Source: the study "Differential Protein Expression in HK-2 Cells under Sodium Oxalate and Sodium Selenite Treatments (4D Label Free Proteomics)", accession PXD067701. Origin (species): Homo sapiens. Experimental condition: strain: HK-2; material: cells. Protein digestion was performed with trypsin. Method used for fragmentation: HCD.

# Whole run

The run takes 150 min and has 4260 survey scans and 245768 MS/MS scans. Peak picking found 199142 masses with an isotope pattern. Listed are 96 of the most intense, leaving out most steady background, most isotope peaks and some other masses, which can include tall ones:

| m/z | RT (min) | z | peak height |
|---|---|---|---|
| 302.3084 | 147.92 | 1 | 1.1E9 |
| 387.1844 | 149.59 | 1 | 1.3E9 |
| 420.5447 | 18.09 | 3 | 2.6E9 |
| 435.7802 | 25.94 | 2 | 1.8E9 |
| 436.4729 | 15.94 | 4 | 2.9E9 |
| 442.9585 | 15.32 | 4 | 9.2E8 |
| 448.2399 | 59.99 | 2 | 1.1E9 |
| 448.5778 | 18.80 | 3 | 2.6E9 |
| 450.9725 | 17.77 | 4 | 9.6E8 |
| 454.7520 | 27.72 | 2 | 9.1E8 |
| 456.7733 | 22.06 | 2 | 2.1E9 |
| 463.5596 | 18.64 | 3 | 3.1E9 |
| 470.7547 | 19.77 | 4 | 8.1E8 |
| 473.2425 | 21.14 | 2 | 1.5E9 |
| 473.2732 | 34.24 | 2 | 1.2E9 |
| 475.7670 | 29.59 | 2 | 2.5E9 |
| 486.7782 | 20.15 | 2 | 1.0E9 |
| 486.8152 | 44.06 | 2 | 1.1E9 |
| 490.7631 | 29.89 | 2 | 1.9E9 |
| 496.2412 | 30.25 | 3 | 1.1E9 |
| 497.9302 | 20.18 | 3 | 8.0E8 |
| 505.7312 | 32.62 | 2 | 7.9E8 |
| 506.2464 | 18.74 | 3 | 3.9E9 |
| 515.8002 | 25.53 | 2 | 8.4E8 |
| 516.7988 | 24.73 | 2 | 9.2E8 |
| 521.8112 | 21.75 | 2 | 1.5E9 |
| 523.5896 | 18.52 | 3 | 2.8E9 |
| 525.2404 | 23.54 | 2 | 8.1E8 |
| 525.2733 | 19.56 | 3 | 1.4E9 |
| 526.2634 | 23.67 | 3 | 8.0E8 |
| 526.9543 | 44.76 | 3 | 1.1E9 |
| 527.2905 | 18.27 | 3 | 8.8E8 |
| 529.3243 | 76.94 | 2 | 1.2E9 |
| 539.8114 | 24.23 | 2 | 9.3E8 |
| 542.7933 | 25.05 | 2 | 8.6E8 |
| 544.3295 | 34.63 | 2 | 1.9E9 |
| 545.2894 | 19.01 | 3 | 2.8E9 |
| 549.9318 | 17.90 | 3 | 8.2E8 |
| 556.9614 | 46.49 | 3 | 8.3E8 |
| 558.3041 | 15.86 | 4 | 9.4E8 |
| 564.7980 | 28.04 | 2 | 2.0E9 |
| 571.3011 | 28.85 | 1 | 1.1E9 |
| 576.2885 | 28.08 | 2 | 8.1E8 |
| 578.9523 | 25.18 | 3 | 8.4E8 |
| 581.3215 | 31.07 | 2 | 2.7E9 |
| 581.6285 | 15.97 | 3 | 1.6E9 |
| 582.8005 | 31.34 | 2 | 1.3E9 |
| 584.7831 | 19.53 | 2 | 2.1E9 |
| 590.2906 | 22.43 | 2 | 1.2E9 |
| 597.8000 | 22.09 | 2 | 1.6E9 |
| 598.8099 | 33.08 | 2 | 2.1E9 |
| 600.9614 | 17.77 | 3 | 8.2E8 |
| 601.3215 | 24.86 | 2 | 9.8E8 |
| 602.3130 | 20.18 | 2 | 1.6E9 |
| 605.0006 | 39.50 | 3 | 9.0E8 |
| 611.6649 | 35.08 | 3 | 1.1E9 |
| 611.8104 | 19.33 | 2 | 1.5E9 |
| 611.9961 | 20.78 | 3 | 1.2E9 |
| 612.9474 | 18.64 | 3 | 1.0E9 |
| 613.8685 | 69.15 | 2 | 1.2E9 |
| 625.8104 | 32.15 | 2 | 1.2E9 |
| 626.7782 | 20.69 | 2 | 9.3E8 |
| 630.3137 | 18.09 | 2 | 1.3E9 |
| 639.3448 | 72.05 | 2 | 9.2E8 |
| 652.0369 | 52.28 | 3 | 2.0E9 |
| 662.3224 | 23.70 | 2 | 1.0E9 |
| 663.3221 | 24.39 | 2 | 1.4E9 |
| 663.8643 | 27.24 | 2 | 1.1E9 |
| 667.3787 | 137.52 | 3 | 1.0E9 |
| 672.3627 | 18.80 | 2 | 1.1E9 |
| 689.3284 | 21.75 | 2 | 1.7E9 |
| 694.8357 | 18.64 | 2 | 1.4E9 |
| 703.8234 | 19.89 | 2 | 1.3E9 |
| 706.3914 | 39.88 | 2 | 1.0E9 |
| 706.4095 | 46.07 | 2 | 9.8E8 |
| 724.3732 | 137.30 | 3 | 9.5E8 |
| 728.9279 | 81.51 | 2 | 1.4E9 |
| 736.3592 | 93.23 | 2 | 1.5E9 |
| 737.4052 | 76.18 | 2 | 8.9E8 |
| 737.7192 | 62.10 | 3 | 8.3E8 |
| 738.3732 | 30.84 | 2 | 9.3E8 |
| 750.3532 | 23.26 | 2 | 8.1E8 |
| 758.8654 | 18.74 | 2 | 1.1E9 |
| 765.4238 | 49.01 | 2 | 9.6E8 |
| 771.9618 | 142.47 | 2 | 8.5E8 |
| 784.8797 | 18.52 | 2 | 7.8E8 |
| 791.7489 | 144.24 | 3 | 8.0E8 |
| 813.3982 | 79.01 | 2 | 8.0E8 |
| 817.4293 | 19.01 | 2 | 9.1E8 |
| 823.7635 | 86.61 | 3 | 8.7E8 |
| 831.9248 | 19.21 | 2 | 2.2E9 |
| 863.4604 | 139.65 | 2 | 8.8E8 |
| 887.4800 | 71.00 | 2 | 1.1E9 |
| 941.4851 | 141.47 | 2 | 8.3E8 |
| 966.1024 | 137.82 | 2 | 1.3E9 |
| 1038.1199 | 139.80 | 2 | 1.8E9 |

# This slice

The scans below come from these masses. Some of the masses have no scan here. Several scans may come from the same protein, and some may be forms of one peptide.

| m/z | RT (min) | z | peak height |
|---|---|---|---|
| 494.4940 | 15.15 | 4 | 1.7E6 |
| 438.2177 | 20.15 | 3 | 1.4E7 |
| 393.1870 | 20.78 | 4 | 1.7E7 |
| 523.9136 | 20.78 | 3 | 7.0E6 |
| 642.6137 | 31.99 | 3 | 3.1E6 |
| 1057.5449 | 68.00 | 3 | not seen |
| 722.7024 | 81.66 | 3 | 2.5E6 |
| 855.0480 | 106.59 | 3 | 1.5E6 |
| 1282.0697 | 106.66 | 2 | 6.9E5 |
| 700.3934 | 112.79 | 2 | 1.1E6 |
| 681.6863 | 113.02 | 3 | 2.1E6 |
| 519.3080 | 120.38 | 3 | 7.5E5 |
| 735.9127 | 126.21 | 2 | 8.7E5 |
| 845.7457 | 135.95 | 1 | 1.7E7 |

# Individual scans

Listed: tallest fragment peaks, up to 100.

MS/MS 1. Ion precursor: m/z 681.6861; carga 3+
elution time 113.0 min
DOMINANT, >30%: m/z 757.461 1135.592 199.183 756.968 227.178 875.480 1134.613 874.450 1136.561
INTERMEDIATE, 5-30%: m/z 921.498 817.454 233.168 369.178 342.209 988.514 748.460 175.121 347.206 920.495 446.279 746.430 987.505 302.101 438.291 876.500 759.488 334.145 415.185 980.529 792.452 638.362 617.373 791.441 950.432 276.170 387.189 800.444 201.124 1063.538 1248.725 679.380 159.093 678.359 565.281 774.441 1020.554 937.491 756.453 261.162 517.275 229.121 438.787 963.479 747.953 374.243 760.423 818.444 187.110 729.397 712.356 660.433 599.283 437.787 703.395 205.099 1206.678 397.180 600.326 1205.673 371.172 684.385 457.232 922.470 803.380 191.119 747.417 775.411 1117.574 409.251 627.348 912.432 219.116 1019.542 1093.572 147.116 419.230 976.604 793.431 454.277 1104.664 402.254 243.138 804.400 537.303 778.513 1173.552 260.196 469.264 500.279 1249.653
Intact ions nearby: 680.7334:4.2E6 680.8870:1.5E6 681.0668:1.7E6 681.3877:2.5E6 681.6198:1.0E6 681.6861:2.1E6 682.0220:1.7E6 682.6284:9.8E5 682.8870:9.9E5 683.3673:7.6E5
Sequence: FGFPEGSVELYAEK[+43.0058]VATR
Estimated probability: 40%
Annotated peaks: 175.121 (y1); 205.099 (b2); 276.170 (y2); 347.206 (y3); 446.279 (y4); 617.373 (y5); 729.397 (y6-17); 746.430 (y6); 800.444 (y7-17); 803.380 (b8-18); 817.454 (y7); 950.432 (b9); 963.479 (y8-17); 980.529 (y8); 1063.538 (b10)

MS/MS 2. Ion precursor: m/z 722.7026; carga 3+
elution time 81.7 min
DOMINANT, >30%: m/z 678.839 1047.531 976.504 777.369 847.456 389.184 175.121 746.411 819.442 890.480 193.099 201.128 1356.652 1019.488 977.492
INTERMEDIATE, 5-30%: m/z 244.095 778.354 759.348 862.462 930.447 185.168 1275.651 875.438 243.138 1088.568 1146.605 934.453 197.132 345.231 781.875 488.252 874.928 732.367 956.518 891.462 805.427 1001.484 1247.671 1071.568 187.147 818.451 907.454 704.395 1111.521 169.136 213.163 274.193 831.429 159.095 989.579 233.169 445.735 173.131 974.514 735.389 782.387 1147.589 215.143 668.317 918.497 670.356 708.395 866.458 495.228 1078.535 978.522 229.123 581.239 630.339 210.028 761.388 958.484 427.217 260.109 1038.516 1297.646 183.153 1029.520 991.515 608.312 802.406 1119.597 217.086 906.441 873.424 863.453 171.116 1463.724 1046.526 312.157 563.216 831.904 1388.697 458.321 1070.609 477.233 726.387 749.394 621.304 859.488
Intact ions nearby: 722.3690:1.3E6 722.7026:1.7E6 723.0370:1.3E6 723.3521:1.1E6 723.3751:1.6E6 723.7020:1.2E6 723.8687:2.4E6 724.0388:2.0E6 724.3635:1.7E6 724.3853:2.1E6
Sequence: QYSSDPVIEVAETC[+57.0215]QLAVR with an M+1 precursor
Estimated probability: 99%
Annotated peaks: 175.121 (y1); 274.193 (y2); 312.157 (internal DPV); 345.231 (y3); 458.321 (y4); 563.216 (b5-18); 735.389 (y13-18^2+); 746.411 (y6); 759.348 (b7-18); 847.456 (y7); 873.424 (b8-17); 958.484 (y8-18); 976.504 (y8); 1001.484 (b9-18); 1019.488 (b9); 1029.520 (y9-18); 1047.531 (y9); 1146.605 (y10); 1275.651 (y11); 1388.697 (y12)

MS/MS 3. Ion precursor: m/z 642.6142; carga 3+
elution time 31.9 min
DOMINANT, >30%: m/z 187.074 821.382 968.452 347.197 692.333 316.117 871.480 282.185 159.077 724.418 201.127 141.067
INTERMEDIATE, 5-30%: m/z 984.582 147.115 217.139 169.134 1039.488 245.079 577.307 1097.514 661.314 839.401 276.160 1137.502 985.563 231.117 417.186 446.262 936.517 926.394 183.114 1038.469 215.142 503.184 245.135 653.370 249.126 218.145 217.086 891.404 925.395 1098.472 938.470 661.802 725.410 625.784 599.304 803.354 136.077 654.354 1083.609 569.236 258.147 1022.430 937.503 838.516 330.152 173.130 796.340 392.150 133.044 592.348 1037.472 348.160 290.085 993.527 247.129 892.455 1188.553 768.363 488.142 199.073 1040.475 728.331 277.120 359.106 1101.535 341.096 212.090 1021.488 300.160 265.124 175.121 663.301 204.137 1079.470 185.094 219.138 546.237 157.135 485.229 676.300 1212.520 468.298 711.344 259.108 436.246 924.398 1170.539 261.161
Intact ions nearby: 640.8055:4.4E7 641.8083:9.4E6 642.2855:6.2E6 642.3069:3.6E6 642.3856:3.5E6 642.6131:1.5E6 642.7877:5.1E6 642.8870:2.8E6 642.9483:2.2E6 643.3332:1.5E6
Sequence: ESC[+57.0215]EVALDMYEHETGR
Estimated probability: 90%
Annotated peaks: 133.044 (imm(C(cam))); 136.077 (imm(Y)); 175.121 (y1); 199.073 (b2-18); 217.086 (b2); 359.106 (b3-18); 488.142 (b4-18); 569.236 (y9^2+); 599.304 (y5); 625.784 (y10^2+); 661.314 (y11^2+); 728.331 (y6); 891.404 (y7); 1022.430 (y8)

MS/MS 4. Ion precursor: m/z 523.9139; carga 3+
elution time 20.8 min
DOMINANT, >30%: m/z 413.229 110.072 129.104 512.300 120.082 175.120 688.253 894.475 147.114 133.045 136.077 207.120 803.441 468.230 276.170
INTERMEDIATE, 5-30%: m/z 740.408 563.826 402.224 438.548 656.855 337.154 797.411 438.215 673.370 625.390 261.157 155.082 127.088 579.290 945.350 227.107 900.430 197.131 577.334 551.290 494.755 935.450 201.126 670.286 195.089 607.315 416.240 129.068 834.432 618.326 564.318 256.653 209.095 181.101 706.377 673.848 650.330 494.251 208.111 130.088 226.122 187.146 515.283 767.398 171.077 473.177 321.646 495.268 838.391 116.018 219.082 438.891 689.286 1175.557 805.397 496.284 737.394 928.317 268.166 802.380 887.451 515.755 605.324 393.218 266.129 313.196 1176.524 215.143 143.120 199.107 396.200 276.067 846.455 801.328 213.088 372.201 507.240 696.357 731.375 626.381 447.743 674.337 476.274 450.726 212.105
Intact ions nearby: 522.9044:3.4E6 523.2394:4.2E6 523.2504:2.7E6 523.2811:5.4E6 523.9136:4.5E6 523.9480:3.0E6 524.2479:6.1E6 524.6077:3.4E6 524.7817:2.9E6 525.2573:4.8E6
Sequence: C[+57.0215]PHGAFC[+57.0215]DLVHTR
Estimated probability: 99%
Annotated peaks: 110.072 (imm(H)); 120.082 (imm(F)); 133.045 (a1); 175.120 (y1); 207.120 (y3^2+); 256.653 (y4^2+); 266.129 (internal HGA); 276.170 (y2); 313.196 (y5^2+); 396.200 (y3-17); 413.229 (y3); 438.215 (y11^3+); 438.548 (y11^3+ 13C); 450.726 (y7^2+); 473.177 (b8^2+); 495.268 (y4-17); 512.300 (y4); 515.755 (y8-17^2+); 579.290 (y10-18^2+); 625.390 (y5); 670.286 (b6); 696.357 (y12-18^2+); 740.408 (y6); 900.430 (y7); 945.350 (b8); 1175.557 (y10)

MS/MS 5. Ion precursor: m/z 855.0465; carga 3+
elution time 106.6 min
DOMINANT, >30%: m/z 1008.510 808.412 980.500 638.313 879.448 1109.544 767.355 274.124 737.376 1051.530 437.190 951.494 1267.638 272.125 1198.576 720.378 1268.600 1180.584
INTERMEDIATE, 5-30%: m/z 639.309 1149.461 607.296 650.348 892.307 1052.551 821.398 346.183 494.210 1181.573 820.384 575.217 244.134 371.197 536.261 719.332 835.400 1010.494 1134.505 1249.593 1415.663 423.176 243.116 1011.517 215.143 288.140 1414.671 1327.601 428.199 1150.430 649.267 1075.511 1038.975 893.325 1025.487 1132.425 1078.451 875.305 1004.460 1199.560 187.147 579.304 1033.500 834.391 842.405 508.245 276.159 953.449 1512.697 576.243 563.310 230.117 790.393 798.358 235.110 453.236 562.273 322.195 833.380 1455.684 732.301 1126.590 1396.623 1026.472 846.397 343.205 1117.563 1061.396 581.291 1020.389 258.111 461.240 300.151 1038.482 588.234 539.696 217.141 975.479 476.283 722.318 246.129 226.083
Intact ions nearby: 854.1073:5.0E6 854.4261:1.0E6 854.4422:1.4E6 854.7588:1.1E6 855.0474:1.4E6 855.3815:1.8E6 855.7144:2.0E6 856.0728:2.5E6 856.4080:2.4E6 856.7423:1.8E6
Sequence: NQGQC[+57.0215]GSC[+57.0215]WAFSATGALEGQMFR
Estimated probability: 90%
Annotated peaks: 226.083 (b2-17); 322.195 (y2); 453.236 (y3); 581.291 (y4); 638.313 (y5); 767.355 (y6); 892.307 (b8); 1008.510 (y9); 1109.544 (y10); 1180.584 (y11); 1249.593 (y12-18); 1414.671 (y13); 1415.663 (y13 13C)

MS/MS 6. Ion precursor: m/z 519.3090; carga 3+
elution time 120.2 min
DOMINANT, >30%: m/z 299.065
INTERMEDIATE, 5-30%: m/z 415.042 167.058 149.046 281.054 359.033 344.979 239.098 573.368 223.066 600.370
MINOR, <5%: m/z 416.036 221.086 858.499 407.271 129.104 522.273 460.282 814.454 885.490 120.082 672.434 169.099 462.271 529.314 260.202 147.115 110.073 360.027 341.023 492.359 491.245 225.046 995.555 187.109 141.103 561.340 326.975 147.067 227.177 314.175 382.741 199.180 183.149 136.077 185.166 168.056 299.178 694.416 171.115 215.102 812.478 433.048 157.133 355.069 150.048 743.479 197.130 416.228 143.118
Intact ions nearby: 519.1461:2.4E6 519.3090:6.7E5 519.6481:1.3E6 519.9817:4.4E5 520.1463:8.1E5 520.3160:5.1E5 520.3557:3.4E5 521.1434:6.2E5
Sequence: APPPVVSSGPFLFIK
Estimated probability: 75%
Annotated peaks: 120.082 (imm(F)); 129.104 (y1-18); 141.103 (a2); 147.115 (y1); 169.099 (b2); 260.202 (y2); 382.741 (y6^2+); 407.271 (y3); 462.271 (b5); 561.340 (b6); 694.416 (y13^2+); 995.555 (y9)

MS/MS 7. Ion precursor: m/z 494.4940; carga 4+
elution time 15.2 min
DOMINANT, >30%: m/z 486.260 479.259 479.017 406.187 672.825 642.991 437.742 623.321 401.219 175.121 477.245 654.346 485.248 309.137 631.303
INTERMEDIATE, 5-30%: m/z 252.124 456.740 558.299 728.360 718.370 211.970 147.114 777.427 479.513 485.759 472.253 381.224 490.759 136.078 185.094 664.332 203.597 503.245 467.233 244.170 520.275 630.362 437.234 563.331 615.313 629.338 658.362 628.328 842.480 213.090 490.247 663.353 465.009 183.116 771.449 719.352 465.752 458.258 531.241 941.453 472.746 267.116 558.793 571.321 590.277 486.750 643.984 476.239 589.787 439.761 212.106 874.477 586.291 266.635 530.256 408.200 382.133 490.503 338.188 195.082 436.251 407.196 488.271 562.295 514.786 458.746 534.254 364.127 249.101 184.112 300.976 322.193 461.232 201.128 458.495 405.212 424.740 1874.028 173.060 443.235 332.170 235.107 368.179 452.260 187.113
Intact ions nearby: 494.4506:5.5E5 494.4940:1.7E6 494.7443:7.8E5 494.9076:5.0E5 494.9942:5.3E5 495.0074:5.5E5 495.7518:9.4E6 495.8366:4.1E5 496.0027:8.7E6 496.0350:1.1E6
Sequence: GHGGPPQDNSGEALKEPER
Estimated probability: 99%
Annotated peaks: 175.121 (y1); 203.597 (b5^2+); 212.106 (internal GGP); 252.124 (b6^2+); 309.137 (b4); 401.219 (y3); 406.187 (b5); 486.260 (y8^2+); 503.245 (b6); 514.786 (y9^2+); 530.256 (y4); 558.299 (y10^2+); 615.313 (y11^2+); 631.303 (b7); 658.362 (y5); 672.825 (y12^2+); 728.360 (y13-17^2+); 771.449 (y6); 842.480 (y7)

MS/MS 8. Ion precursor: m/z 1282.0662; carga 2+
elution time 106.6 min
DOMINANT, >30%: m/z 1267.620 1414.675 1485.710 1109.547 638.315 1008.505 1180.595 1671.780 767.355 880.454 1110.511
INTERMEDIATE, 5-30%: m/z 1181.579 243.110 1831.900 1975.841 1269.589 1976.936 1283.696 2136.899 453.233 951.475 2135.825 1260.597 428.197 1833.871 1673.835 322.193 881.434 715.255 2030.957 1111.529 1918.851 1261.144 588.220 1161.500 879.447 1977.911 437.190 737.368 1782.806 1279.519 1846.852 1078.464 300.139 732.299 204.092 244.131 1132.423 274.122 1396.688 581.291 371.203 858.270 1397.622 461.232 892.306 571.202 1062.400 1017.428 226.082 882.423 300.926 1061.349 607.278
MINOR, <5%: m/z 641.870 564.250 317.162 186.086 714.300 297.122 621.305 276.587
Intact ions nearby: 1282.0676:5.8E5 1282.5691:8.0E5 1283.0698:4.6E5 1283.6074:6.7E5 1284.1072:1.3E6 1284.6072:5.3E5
The same neutral mass as scan 5, in a different charge state and at about the same time. The peaks in common include that scan's y3, y4, y5, y6, y9, y10, y11 and y13.
Sequence: NQGQC[+57.0215]GSC[+57.0215]WAFSATGALEGQMFR
Estimated probability: 99%
Annotated peaks: 186.086 (internal QG); 226.082 (b2-17); 243.110 (b2); 322.193 (y2); 428.197 (b4); 453.233 (y3); 564.250 (y4-17); 571.202 (b5-17); 581.291 (y4); 588.220 (b5); 638.315 (y5); 715.255 (b7-17); 767.355 (y6); 880.454 (y7); 892.306 (b8); 951.475 (y8); 1008.505 (y9); 1061.349 (b9-17); 1109.547 (y10); 1132.423 (b10-17); 1180.595 (y11); 1267.620 (y12); 1396.688 (y13-18); 1414.675 (y13); 1485.710 (y14); 1671.780 (y15); 1918.851 (y17); 1975.841 (y18)

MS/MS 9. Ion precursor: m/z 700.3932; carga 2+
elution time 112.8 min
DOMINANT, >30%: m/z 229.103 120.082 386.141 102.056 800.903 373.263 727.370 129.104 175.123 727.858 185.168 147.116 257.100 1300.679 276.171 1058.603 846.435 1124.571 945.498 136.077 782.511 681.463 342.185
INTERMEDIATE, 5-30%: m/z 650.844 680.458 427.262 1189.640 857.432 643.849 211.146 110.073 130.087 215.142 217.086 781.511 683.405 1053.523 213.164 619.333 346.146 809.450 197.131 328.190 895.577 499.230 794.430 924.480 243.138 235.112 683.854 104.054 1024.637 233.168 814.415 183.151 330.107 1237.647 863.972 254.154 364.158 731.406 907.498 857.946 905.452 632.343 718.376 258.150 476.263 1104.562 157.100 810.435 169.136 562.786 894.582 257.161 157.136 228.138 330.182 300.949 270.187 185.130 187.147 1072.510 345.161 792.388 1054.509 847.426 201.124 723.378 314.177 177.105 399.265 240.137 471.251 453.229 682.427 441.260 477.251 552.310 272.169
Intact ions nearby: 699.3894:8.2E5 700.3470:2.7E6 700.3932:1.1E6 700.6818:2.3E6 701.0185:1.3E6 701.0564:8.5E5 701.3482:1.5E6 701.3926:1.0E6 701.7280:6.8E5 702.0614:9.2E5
Sequence: IPMLVDVLQDTR
Estimated probability: 90%
Annotated peaks: 104.054 (imm(M)); 175.123 (y1); 183.151 (a2); 211.146 (b2); 276.171 (y2); 342.185 (b3); 632.343 (y5); 643.849 (y11^2+); 731.406 (y6); 846.435 (y7); 945.498 (y8); 1058.603 (y9); 1189.640 (y10)

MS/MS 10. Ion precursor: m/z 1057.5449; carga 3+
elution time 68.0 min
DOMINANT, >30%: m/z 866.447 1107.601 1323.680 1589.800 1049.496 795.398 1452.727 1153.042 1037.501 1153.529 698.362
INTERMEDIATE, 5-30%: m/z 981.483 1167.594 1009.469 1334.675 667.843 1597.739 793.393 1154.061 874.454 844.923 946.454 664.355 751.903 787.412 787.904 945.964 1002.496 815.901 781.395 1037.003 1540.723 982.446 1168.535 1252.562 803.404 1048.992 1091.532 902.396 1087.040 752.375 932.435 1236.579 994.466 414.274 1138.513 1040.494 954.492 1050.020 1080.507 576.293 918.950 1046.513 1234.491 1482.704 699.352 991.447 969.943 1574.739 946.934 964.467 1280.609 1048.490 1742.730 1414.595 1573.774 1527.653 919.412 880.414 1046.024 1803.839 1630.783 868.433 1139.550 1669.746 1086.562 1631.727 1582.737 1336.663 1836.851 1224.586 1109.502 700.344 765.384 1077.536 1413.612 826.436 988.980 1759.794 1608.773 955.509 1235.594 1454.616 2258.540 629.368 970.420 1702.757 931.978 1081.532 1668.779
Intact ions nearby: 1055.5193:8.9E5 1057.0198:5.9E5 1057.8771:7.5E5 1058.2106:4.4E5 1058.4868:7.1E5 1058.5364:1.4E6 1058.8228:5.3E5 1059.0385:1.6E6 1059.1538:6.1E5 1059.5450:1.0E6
Sequence: RLEWLQQHGGEPAAGPYLSVDPAPPAEER
Estimated probability: 90%
Annotated peaks: 667.843 (b11^2+); 787.412 (b14^2+); 815.901 (b15^2+); 866.447 (y8); 918.950 (y18^2+); 945.964 (b17^2+); 981.483 (y9); 1002.496 (b18^2+); 1037.003 (b19-18^2+); 1037.501 (b19-17^2+); 1040.494 (y21^2+); 1046.024 (b19^2+); 1086.562 (b20-18^2+); 1087.040 (b20-17^2+); 1334.675 (b11); 1573.774 (b14); 1630.783 (b15)
Likely interfering peptide: GAALDVHESEPFSFSQGPLK (2+), giving 414.274 (y4); 880.414 (b9); 1702.757 (b16); 1759.794 (b17)

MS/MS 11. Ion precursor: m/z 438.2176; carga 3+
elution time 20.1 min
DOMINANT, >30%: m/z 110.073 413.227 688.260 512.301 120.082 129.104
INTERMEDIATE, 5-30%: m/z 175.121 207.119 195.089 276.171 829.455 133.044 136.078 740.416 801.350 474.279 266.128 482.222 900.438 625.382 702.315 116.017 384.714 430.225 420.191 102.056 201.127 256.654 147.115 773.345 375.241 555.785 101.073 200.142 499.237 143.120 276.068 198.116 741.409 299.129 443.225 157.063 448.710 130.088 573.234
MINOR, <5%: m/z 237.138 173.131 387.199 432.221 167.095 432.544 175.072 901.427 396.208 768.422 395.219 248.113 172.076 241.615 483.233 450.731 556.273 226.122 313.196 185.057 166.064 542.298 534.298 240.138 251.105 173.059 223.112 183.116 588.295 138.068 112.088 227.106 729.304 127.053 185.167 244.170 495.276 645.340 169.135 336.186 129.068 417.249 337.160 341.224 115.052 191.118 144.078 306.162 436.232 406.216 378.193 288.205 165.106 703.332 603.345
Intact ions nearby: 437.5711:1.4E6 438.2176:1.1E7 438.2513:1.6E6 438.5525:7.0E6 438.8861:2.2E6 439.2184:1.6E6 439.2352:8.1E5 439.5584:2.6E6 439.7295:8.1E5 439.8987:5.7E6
Against scan 4, this peptide measures about 257.09 Da lighter. The peaks in common include that scan's y3^2+, y4, y4^2+, y5, y5^2+, y6, y7 and y7^2+. Shifted by that mass: scan 4's b8 to 688.260 (b6 here).
Sequence: HGAFC[+57.0215]DLVHTR
Estimated probability: 99%
Annotated peaks: 101.073 (internal GA-28); 110.073 (imm(H)); 112.088 (imm(R-17)); 120.082 (imm(F)); 129.068 (internal GA); 133.044 (imm(C(cam))); 167.095 (a2); 175.121 (y1); 195.089 (b2); 198.116 (y3-18^2+); 207.119 (y3^2+); 237.138 (internal VH); 248.113 (b3-18); 256.654 (y4^2+); 266.128 (b3); 276.068 (internal C[+57.0215]D); 276.171 (y2); 313.196 (y5^2+); 395.219 (y3-18); 396.208 (y3-17); 413.227 (y3); 432.221 (precursor-18^3+); 432.544 (precursor-17^3+); 450.731 (y7^2+); 495.276 (y4-17); 512.301 (y4); 573.234 (b5); 588.295 (y10^2+); 625.382 (y5); 688.260 (b6); 740.416 (y6); 773.345 (a7); 801.350 (b7); 900.438 (y7)

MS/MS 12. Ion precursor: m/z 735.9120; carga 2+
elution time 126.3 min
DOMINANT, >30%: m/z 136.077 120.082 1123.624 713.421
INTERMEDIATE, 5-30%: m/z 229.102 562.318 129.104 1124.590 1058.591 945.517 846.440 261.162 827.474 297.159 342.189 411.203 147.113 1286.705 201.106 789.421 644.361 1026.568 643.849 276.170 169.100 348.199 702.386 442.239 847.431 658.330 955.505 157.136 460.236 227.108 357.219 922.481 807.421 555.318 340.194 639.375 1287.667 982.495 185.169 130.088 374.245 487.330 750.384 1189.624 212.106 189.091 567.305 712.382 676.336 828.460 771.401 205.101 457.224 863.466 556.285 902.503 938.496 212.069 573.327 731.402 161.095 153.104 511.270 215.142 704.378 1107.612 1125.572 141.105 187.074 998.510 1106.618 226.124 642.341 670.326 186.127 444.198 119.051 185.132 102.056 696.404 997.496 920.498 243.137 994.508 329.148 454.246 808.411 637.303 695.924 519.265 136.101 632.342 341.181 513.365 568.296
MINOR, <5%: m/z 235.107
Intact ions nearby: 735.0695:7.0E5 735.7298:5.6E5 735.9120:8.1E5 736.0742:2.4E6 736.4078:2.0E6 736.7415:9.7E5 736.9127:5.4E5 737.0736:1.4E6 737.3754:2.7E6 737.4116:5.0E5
Relative to scan 9, this peptide measures about 71.04 Da heavier. Recurring here: that scan's y2, y5, y6, y7, y8, y9, y10 and y11^2+.
Sequence: AIPMLVDVLQDTR
Estimated probability: 90%
Annotated peaks: 157.136 (a2); 185.132 (b2); 276.170 (y2); 519.265 (y4); 632.342 (y5); 643.849 (y11^2+); 731.402 (y6); 846.440 (y7); 945.517 (y8); 1058.591 (y9); 1189.624 (y10); 1286.705 (y11)

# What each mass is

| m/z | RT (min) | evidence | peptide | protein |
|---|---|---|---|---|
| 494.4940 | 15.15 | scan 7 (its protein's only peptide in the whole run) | GHGGPPQDNSGEALKEPER | DENND2D (rests on one peptide) |
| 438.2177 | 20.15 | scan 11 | HGAFC[+57.0215]DLVHTR | GRN |
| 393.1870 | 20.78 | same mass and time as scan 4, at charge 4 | C[+57.0215]PHGAFC[+57.0215]DLVHTR | GRN |
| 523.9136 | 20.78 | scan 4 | C[+57.0215]PHGAFC[+57.0215]DLVHTR | GRN |
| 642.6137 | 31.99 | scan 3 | ESC[+57.0215]EVALDMYEHETGR | DOHH |
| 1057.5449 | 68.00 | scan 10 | RLEWLQQHGGEPAAGPYLSVDPAPPAEER | DOHH |
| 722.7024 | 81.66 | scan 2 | QYSSDPVIEVAETC[+57.0215]QLAVR with an M+1 precursor | DOHH |
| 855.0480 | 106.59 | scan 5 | NQGQC[+57.0215]GSC[+57.0215]WAFSATGALEGQMFR | CTSL |
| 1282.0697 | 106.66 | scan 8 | NQGQC[+57.0215]GSC[+57.0215]WAFSATGALEGQMFR | CTSL |
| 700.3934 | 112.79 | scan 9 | IPMLVDVLQDTR | DOHH |
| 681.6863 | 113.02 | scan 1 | FGFPEGSVELYAEK[+43.0058]VATR (only a guess) | RPS3, if the peptide is right |
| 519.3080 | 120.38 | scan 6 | APPPVVSSGPFLFIK (uncertain) | NRP1, if the peptide is right |
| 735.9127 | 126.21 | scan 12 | AIPMLVDVLQDTR | DOHH |
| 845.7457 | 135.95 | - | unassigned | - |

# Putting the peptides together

- Scans 2, 3, 9, 10 and 12: 5 peptides of Deoxyhypusine hydroxylase (DOHH, Q9BU89). These scans cover residues 70-82, 109-156 and 271-286 of its 302 residues.
- Scans 4 and 11: 2 peptides of Progranulin (GRN, P28799). These scans cover residues 165-177 of its 593 residues.